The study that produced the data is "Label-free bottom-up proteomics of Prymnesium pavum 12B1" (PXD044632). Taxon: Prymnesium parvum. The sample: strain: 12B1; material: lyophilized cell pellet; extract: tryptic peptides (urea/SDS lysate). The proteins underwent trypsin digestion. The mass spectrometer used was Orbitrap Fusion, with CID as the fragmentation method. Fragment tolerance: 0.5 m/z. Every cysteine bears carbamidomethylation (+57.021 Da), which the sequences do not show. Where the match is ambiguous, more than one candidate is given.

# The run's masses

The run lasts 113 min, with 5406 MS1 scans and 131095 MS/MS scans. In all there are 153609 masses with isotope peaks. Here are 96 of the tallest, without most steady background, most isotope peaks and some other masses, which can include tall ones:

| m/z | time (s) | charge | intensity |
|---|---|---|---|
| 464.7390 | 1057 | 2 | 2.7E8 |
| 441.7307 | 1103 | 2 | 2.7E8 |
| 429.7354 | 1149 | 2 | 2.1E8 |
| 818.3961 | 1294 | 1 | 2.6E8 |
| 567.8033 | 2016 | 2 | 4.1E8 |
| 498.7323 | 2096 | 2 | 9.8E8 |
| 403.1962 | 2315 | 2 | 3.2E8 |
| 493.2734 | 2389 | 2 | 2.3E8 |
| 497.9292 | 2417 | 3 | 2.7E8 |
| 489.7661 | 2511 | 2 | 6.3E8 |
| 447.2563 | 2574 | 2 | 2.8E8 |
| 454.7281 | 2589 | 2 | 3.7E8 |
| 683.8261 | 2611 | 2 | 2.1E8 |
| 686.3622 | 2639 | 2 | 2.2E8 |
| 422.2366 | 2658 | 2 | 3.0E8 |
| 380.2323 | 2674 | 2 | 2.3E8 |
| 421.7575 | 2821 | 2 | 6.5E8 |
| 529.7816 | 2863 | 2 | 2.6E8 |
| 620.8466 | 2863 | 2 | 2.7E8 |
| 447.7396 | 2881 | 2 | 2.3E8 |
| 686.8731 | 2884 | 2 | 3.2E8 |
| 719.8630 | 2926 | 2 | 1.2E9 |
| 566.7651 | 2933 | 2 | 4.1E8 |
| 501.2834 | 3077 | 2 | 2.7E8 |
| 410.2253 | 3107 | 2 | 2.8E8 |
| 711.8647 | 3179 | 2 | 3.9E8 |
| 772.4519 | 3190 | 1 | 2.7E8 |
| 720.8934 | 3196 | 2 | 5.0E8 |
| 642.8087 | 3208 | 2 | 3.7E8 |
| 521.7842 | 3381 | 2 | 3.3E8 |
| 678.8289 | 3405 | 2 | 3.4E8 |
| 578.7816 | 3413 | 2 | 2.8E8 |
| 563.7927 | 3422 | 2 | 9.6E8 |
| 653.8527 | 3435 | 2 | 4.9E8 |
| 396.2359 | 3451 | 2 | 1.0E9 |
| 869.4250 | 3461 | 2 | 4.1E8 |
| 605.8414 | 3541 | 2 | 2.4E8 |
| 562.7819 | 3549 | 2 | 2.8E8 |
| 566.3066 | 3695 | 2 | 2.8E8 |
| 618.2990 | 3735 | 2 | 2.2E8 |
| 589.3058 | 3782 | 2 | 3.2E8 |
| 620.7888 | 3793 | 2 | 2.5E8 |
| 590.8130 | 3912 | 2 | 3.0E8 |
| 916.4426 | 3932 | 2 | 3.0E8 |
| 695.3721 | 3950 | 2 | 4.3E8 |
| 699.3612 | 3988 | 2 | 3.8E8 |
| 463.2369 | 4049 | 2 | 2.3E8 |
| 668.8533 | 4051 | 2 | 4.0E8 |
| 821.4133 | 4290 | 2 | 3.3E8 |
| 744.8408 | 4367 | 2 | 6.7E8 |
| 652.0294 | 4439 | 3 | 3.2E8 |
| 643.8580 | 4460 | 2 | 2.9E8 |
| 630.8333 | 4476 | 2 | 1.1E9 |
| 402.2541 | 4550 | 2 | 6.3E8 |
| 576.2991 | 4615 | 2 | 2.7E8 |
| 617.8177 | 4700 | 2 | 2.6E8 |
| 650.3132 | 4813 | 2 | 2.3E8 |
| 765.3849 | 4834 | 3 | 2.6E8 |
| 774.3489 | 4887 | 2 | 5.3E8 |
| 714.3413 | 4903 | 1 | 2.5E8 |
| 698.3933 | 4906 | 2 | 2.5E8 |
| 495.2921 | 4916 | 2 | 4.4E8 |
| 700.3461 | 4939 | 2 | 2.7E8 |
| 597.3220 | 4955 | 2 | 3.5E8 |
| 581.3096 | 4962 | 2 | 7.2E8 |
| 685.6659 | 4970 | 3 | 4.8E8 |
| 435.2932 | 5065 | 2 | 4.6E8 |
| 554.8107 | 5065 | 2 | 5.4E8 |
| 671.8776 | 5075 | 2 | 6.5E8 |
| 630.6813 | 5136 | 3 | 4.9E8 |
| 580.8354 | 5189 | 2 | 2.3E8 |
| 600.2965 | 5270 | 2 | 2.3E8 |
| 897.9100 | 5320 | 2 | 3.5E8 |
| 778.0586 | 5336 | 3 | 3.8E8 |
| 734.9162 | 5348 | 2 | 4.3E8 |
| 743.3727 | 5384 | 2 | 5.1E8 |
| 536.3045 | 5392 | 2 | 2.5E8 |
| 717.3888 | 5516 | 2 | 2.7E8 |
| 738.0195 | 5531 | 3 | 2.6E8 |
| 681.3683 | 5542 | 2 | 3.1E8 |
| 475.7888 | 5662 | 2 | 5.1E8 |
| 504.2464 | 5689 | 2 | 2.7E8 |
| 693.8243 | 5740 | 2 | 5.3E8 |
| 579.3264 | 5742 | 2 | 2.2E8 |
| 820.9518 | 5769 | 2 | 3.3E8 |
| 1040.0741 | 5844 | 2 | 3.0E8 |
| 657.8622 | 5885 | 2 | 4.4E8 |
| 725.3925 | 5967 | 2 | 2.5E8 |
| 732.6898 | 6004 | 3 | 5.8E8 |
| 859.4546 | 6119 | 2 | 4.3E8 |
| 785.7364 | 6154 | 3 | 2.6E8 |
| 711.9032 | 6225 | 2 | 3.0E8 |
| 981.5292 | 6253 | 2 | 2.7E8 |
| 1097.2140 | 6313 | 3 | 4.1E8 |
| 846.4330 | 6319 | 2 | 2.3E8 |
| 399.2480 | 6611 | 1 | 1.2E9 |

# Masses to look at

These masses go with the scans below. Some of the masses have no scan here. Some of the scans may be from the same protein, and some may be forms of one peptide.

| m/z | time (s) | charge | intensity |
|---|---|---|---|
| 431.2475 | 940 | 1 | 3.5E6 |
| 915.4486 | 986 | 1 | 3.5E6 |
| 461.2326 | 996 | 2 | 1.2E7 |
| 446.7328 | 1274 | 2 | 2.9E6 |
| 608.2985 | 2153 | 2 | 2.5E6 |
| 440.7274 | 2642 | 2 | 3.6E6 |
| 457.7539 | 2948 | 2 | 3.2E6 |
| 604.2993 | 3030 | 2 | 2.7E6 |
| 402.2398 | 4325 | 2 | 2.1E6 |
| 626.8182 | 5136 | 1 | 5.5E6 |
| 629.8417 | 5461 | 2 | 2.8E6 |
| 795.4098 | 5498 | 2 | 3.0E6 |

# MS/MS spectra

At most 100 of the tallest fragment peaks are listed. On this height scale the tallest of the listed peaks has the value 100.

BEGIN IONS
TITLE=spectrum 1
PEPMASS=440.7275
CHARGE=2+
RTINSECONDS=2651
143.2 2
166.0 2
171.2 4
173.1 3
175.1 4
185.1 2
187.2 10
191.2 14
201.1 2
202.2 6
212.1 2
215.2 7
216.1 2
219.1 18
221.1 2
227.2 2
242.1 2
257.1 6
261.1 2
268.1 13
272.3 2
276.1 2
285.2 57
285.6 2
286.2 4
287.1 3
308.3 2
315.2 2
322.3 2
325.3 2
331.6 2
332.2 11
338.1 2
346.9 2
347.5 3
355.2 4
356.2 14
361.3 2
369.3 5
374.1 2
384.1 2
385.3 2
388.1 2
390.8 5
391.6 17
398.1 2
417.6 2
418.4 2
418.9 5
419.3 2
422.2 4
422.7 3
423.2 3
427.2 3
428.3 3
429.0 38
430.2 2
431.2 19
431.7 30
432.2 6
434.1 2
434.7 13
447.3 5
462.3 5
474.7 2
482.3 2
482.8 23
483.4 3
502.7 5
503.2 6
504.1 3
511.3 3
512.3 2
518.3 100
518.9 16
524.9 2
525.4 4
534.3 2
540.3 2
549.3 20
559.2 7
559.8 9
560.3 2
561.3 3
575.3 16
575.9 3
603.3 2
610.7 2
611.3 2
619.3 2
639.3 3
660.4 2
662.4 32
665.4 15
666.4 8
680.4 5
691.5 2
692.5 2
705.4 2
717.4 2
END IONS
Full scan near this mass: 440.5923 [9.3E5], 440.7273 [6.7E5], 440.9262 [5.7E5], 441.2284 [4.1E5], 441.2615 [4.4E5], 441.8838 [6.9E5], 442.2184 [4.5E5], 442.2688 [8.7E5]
Possible peptides: {"AFLSDATR": "good"}
Protein: FAD/NAD(P)-binding domain-containing protein (AB1Y20_016055, A0AB34K2N0)
Peak identities: y1 at 175.1; a2 at 191.2; b2-18 at 201.1; b2 at 219.1; y2 at 276.1; b3 at 332.2; b4 at 419.3; p-18^2 at 431.7; y4 at 462.3; b5 at 534.3; y5 at 549.3; y6 at 662.4

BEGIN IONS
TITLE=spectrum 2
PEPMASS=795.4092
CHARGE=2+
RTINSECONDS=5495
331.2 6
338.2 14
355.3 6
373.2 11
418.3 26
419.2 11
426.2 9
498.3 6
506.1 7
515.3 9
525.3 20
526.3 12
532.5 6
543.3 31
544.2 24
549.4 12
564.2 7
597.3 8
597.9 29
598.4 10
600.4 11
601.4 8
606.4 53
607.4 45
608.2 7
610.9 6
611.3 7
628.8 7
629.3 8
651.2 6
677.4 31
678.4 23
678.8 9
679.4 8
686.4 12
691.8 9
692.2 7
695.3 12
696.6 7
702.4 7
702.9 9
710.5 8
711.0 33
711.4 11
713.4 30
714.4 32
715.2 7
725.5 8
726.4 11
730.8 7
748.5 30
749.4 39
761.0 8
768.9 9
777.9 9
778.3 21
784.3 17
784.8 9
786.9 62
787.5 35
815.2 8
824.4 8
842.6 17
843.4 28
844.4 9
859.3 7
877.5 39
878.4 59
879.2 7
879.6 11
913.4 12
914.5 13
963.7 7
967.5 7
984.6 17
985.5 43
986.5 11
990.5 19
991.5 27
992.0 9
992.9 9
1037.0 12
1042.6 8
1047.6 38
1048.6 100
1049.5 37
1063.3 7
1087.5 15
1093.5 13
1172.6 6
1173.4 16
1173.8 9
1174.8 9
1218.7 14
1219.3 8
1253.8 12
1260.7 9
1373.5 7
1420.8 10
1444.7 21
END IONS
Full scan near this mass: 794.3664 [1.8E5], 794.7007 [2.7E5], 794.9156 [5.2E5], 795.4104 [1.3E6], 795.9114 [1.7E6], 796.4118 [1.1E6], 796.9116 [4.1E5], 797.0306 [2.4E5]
Possible peptides: {"AVSDGLGLEAAGMSLAK": "firm"}
Protein: FAD/NAD(P)-binding domain-containing protein (AB1Y20_016055, A0AB34K2N0)
Peak identities: y3 at 331.2; b4-18 at 355.3; b4 at 373.2; y4 at 418.3; a6 at 515.3; b6-18 at 525.3; b6 at 543.3; y5 at 549.4; b7 at 600.4; y6 at 606.4; y7 at 677.4; y15^2 at 710.5; b8 at 713.4; y8 at 748.5; b9-18 at 824.4; b9 at 842.6; y9 at 877.5; b10 at 913.4; b11 at 984.6; y10 at 990.5; y11 at 1047.6; b13 at 1172.6

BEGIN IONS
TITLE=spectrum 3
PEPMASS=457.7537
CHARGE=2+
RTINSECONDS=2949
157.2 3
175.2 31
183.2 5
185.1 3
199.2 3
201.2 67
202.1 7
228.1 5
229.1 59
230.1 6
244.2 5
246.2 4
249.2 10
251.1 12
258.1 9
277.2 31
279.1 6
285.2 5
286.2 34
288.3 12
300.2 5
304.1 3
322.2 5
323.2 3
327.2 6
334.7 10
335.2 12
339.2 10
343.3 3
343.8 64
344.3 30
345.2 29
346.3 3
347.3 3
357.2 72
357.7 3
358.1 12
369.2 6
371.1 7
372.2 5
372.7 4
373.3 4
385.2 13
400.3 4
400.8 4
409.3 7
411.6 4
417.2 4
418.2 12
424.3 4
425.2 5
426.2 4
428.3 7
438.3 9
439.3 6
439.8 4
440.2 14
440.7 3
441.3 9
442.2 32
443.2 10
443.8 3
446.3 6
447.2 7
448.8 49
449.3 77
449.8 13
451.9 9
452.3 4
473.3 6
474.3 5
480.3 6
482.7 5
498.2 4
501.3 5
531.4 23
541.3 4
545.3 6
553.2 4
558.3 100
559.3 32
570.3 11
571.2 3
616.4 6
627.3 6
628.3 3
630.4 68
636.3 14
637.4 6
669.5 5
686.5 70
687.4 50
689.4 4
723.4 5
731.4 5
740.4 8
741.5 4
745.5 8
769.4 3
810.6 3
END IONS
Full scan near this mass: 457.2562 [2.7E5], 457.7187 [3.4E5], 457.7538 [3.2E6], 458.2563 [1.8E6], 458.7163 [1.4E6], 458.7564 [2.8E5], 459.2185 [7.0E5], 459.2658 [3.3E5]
Possible peptides: {"DLQVNGIR": "good"}
Protein: FAD/NAD(P)-binding domain-containing protein (AB1Y20_016055, A0AB34K2N0)
Peak identities: y1 at 175.2; a2 at 201.2; b2 at 229.1; y2 at 288.3; y3-18 at 327.2; b3-18 at 339.2; y6^2 at 343.8; y3 at 345.2; b3 at 357.2; b4-18 at 438.3; p-18^2 at 448.8; y5-17 at 541.3; y5 at 558.3; y5 13C at 559.3; b5 at 570.3; b5 13C at 571.2; b6 at 627.3; b6 13C at 628.3; y6 at 686.5; b7-17 at 723.4; b7 at 740.4; b7 13C at 741.5

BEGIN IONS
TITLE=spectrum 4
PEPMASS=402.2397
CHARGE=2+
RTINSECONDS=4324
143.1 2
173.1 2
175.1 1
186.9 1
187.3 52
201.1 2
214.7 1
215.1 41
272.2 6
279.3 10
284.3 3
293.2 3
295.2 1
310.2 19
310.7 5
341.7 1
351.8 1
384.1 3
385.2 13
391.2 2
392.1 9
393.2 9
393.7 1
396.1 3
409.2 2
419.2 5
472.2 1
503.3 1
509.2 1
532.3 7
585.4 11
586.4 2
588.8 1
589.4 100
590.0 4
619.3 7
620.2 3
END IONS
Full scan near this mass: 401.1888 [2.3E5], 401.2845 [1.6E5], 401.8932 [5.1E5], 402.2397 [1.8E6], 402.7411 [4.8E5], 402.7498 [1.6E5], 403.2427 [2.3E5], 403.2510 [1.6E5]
Possible peptides: {"TLGFLPR": "firm"}
Protein: FAD/NAD(P)-binding domain-containing protein (AB1Y20_016055, A0AB34K2N0)
Peak identities: a2 at 187.3; b2 at 215.1; y3 at 385.2; p-18^2 at 393.2; b4 at 419.2; y5 at 589.4

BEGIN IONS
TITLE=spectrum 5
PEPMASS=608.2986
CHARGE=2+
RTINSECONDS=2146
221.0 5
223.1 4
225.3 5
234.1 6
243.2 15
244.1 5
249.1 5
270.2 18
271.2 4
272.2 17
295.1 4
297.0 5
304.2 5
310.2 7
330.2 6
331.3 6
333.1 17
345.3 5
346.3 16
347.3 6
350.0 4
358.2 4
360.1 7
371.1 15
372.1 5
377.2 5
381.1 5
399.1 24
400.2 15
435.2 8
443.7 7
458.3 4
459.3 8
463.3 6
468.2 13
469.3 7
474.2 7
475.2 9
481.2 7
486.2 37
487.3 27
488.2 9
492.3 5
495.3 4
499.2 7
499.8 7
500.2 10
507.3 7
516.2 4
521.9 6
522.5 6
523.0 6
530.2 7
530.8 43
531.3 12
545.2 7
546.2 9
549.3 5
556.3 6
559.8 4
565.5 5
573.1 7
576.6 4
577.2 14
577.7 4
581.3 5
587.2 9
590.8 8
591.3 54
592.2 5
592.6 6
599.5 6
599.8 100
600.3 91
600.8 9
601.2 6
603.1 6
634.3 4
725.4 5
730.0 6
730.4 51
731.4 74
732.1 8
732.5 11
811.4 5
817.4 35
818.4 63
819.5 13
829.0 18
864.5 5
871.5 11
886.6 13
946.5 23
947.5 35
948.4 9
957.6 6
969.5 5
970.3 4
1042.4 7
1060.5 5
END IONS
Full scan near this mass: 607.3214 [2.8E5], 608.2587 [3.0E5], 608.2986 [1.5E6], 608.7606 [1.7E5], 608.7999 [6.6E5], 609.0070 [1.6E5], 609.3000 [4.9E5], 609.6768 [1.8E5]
Possible peptides: {"GVLESPSAEGNR": "firm"}
Protein: FAD/NAD(P)-binding domain-containing protein (AB1Y20_016055, A0AB34K2N0)
Peak identities: b3 at 270.2; y2-17 at 272.2; y3 at 346.3; b4 at 399.1; b5-18 at 468.2; y4 at 475.2; b5 at 486.2; y5 at 546.2; y7 at 730.4; y8 at 817.4; y9 at 946.5

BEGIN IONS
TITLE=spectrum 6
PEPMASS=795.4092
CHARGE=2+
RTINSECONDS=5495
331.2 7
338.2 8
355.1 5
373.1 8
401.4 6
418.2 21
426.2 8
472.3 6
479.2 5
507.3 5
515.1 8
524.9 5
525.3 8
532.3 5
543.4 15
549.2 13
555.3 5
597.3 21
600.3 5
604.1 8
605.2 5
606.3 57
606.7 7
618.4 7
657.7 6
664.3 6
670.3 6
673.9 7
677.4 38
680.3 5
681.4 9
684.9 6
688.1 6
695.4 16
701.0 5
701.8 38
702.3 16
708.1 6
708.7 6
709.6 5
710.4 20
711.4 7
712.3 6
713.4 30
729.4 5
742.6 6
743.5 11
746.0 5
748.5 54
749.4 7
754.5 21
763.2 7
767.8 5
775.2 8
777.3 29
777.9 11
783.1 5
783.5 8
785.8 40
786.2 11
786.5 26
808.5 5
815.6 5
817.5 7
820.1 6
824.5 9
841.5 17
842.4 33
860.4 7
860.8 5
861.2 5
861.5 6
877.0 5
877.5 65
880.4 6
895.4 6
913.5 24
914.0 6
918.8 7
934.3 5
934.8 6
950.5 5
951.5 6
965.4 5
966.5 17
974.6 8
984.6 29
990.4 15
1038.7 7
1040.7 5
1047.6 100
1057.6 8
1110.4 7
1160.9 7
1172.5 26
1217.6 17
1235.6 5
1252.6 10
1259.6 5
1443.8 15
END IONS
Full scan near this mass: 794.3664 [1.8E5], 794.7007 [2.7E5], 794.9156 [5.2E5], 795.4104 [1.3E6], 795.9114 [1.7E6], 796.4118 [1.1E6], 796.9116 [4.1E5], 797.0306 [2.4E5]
Same precursor as scan 2 and at about the same time. The peaks in common include that scan's y5, y6, y7, y8, y9, y10, y11 and y15^2.
Possible peptides: {"AVSDGLGLEAAGMSLAK": "firm"}
Protein: FAD/NAD(P)-binding domain-containing protein (AB1Y20_016055, A0AB34K2N0)
Peak identities: y3 at 331.2; y4-17 at 401.4; y4 at 418.2; b6-18 at 525.3; y5-17 at 532.3; b6 at 543.4; y5 at 549.2; b7 at 600.3; y6 at 606.3; y7 at 677.4; b8-18 at 695.4; y15^2 at 710.4; b8 at 713.4; y8 at 748.5; y8 13C at 749.4; p-18^2 at 786.5; b9-18 at 824.5; b9 at 842.4; y9 at 877.5; b10 at 913.5; b11-18 at 966.5; b11 at 984.6; y10 at 990.4; y11 at 1047.6; b13 at 1172.5; y13 at 1217.6; b14 at 1259.6; b16 at 1443.8

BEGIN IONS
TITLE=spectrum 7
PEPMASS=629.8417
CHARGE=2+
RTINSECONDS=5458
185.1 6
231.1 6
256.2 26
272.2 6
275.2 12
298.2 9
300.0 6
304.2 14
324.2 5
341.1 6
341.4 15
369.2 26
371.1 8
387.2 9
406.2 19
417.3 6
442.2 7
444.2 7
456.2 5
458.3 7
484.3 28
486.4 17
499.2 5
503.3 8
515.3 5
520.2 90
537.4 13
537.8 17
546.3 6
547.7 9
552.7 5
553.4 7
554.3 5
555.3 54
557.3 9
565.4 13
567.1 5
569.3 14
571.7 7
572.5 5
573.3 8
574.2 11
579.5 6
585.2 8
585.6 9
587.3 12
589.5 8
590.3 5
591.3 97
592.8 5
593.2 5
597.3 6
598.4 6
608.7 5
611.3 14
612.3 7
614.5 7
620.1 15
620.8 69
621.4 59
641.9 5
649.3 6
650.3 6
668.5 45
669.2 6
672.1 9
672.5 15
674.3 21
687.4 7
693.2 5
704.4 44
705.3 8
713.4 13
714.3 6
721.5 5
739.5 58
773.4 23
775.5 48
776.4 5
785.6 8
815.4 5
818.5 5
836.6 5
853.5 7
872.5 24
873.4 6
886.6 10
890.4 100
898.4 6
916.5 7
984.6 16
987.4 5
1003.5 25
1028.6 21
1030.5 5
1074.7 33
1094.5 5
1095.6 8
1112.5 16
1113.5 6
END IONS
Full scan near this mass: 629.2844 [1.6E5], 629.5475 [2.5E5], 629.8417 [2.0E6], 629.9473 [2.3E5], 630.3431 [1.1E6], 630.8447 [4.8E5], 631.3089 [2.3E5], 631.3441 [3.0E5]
Possible peptides: {"LAALDALANMQK": "firm"}
Protein: FAD/NAD(P)-binding domain-containing protein (AB1Y20_016055, A0AB34K2N0)
Peak identities: b2 at 185.1; b3 at 256.2; y2 at 275.2; b4 at 369.2; y3 at 406.2; a5 at 456.2; b5 at 484.3; y4-17 at 503.3; y4 at 520.2; b6-18 at 537.4; y10^2 at 537.8; b6 at 555.3; y5-17 at 574.2; y5 at 591.3; p-18^2 at 620.8; b7 at 668.5; y6-17 at 687.4; y6 at 704.4; y6 13C at 705.3; b8-18 at 721.5; b8 at 739.5; y7 at 775.5; y7 13C at 776.4; b9-17 at 836.6; b9 at 853.5; y8 at 890.4; b10 at 984.6; y9 at 1003.5; y10 at 1074.7; b11-18 at 1094.5; b11-17 at 1095.6; b11 at 1112.5; b11 13C at 1113.5

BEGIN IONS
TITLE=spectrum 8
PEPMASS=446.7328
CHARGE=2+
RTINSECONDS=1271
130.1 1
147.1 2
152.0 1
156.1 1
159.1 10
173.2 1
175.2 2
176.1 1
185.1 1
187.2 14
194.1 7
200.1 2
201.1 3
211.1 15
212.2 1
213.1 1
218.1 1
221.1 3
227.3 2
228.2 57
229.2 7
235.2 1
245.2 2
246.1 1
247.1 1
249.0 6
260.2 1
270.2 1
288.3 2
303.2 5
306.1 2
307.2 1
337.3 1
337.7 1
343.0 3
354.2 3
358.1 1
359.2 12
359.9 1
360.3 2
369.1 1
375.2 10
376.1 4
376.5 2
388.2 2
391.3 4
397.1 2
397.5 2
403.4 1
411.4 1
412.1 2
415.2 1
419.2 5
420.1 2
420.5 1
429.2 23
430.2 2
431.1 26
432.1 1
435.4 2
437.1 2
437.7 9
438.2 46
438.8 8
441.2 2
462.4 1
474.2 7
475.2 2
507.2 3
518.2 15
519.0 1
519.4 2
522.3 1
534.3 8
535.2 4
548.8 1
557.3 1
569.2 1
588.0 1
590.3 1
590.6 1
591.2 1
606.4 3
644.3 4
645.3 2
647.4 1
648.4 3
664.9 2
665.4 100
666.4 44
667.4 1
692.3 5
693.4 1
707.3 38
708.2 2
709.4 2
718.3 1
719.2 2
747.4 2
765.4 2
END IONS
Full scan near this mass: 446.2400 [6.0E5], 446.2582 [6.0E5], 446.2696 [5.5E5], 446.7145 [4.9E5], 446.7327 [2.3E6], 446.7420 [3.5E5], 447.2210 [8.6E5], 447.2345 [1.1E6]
Possible peptides: {"VQFSQQR": "firm"}
Protein: FAD/NAD(P)-binding domain-containing protein (AB1Y20_016055, A0AB34K2N0)
Peak identities: y1 at 175.2; b2-17 at 211.1; b2 at 228.2; y2 at 303.2; b3 at 375.2; y3 at 431.1; y3 13C at 432.1; p-18^2 at 437.7; y4 at 518.2; y5-17 at 648.4; y5 at 665.4; y5 13C at 666.4

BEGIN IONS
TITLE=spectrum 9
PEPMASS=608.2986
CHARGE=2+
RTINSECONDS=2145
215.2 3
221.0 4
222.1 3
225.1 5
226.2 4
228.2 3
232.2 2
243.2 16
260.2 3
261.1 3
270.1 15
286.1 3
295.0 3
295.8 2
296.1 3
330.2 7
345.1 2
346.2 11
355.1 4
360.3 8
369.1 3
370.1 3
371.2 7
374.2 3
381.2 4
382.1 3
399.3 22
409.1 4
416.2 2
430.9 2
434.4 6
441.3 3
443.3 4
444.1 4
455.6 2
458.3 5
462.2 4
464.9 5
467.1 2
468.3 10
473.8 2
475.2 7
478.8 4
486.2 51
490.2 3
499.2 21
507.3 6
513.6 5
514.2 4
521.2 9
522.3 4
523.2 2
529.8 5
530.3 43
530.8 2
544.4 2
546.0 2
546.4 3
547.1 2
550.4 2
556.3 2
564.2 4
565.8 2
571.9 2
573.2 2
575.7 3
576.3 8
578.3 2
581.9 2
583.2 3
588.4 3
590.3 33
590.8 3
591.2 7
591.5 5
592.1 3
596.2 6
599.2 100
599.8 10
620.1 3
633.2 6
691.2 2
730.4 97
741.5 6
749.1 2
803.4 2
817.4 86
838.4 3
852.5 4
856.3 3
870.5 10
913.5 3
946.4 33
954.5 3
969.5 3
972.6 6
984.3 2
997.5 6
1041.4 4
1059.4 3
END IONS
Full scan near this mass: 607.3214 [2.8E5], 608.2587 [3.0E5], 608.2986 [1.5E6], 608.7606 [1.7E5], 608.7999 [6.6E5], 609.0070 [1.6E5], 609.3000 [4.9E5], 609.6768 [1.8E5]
Same precursor as scan 5 and at about the same time. Shared peaks include that scan's b4, b5, y3, y4, y5, y7, y8 and y9.
Possible peptides: {"GVLESPSAEGNR": "firm"}
Protein: FAD/NAD(P)-binding domain-containing protein (AB1Y20_016055, A0AB34K2N0)
Peak identities: b3 at 270.1; y3 at 346.2; a4 at 371.2; b4-18 at 381.2; b4 at 399.3; b5-18 at 468.3; y4 at 475.2; b5 at 486.2; y10^2 at 530.3; y5 at 546.4; b6 at 583.2; p-18^2 at 599.2; y6 at 633.2; y7 at 730.4; b8 at 741.5; y8 at 817.4; b9-18 at 852.5; b9 at 870.5; y9 at 946.4

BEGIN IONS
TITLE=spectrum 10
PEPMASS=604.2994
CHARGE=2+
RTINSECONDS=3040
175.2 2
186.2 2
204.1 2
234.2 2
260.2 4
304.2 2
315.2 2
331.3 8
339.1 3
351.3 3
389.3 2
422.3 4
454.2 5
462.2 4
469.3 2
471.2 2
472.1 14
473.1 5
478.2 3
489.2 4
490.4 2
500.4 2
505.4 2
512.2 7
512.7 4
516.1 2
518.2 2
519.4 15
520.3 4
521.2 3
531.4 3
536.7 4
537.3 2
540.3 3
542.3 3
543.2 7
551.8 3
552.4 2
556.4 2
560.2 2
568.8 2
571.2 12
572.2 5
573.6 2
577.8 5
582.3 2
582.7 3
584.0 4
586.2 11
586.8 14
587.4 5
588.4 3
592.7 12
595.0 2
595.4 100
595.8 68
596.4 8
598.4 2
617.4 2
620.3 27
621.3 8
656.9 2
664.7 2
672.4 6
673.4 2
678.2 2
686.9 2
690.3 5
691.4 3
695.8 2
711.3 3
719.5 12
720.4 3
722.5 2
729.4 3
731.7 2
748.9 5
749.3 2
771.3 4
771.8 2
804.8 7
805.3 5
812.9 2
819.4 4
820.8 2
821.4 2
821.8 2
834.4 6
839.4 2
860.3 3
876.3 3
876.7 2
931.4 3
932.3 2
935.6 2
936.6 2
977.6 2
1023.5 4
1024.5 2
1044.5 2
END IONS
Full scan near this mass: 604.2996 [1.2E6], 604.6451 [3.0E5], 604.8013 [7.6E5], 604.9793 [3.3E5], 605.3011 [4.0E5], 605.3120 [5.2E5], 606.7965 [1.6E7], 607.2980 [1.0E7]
Possible peptides: {"QGSTDVTGMALK": "firm"}
Protein: FAD/NAD(P)-binding domain-containing protein (AB1Y20_016055, A0AB34K2N0)
Peak identities: b2 at 186.2; y2 at 260.2; y3 at 331.3; b5-18 at 471.2; b5-17 at 472.1; b5-17 13C at 473.1; b5 at 489.2; y5 at 519.4; y5 13C at 520.3; b6-17 at 571.2; b6-17 13C at 572.2; p-18^2 at 595.4; y6 at 620.3; y6 13C at 621.3; b7-17 at 672.4; b7-17 13C at 673.4; y7 at 719.5; y7 13C at 720.4; b8-17 at 729.4; y8 at 834.4; b9-17 at 860.3; b10-17 at 931.4; b10-17 13C at 932.3; y9 at 935.6; b11-17 at 1044.5

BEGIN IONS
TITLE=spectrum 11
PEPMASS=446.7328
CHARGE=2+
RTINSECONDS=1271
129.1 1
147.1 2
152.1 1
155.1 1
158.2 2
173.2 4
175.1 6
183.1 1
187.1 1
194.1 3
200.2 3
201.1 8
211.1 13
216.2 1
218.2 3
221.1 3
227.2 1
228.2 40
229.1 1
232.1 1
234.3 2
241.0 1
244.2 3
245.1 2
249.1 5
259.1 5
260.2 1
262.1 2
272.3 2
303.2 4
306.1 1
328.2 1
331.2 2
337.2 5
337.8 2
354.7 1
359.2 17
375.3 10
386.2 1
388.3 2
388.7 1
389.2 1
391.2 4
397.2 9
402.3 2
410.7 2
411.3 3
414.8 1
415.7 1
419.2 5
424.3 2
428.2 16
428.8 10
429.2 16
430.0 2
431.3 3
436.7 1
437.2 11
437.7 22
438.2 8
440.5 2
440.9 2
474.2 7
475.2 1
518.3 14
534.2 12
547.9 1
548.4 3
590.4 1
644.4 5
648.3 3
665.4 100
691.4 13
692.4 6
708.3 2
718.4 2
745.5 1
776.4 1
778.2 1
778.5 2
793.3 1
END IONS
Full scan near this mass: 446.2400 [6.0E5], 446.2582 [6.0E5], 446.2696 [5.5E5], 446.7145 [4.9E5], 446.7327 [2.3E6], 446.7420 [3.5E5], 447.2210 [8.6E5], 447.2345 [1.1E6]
The same precursor as scan 8 and at about the same time. Shared peaks include scan 8's b2, b3, y1, y2, y3, y4 and y5.
Possible peptides: {"VQFSQQR": "firm"}
Protein: FAD/NAD(P)-binding domain-containing protein (AB1Y20_016055, A0AB34K2N0)
Peak identities: y1-17 at 158.2; y1 at 175.1; a2 at 200.2; b2-17 at 211.1; b2 at 228.2; y2 at 303.2; b3 at 375.3; y6^2 at 397.2; y3 at 431.3; p-18^2 at 437.7; y4 at 518.3; y5-17 at 648.3; y5 at 665.4

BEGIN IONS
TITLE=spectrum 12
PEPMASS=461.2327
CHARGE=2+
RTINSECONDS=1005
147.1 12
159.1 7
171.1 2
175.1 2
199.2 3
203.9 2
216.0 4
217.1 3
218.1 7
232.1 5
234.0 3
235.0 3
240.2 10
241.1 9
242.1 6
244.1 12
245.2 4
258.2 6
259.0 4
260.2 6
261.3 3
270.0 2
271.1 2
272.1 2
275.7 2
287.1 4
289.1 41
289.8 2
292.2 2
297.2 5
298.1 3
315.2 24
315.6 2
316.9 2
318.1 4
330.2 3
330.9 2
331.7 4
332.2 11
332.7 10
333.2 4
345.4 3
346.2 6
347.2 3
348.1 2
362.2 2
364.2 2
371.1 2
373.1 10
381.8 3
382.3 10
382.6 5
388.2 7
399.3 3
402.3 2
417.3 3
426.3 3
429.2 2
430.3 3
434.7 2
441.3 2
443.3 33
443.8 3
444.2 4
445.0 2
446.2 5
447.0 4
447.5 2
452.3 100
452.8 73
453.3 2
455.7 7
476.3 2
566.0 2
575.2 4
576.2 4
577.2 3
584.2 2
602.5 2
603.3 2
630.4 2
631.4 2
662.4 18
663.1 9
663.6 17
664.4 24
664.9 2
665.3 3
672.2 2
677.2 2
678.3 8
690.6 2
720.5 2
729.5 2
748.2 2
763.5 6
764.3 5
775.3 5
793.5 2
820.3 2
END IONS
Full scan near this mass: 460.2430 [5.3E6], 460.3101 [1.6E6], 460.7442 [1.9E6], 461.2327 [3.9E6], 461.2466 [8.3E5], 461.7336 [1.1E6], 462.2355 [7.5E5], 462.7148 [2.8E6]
Possible peptides: {"TGTSETLGR": "firm"}
Protein: FAD/NAD(P)-binding domain-containing protein (AB1Y20_016055, A0AB34K2N0)
Peak identities: b2 at 159.1; y1 at 175.1; b3 at 260.2; y3 at 345.4; y7^2 at 382.3; y4 at 446.2; p-18^2 at 452.3; b5 at 476.3; y6 at 662.4; y7 at 763.5

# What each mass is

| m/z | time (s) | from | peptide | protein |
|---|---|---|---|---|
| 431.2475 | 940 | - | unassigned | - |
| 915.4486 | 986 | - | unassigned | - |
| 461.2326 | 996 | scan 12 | TGTSETLGR | FAD/NAD(P)-binding domain-containing protein (A0AB34K2N0) |
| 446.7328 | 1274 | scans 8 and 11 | VQFSQQR | FAD/NAD(P)-binding domain-containing protein (A0AB34K2N0) |
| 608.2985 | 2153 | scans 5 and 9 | GVLESPSAEGNR | FAD/NAD(P)-binding domain-containing protein (A0AB34K2N0) |
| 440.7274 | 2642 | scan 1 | AFLSDATR | FAD/NAD(P)-binding domain-containing protein (A0AB34K2N0) |
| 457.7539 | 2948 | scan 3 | DLQVNGIR | FAD/NAD(P)-binding domain-containing protein (A0AB34K2N0) |
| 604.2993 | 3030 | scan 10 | QGSTDVTGMALK | FAD/NAD(P)-binding domain-containing protein (A0AB34K2N0) |
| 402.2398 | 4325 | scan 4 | TLGFLPR | FAD/NAD(P)-binding domain-containing protein (A0AB34K2N0) |
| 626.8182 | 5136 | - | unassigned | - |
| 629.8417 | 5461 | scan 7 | LAALDALANMQK | FAD/NAD(P)-binding domain-containing protein (A0AB34K2N0) |
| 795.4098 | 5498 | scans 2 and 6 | AVSDGLGLEAAGMSLAK | FAD/NAD(P)-binding domain-containing protein (A0AB34K2N0) |

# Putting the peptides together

- Scans 1, 2, 3, 4, 5, 6, 7, 8, 9, 10, 11 and 12: 9 peptides of FAD/NAD(P)-binding domain-containing protein (AB1Y20_016055, A0AB34K2N0). These scans cover residues 173-184, 187-193, 243-249, 303-310, 350-358, 374-390, 447-454, 519-530 and 587-598 of its 666 residues.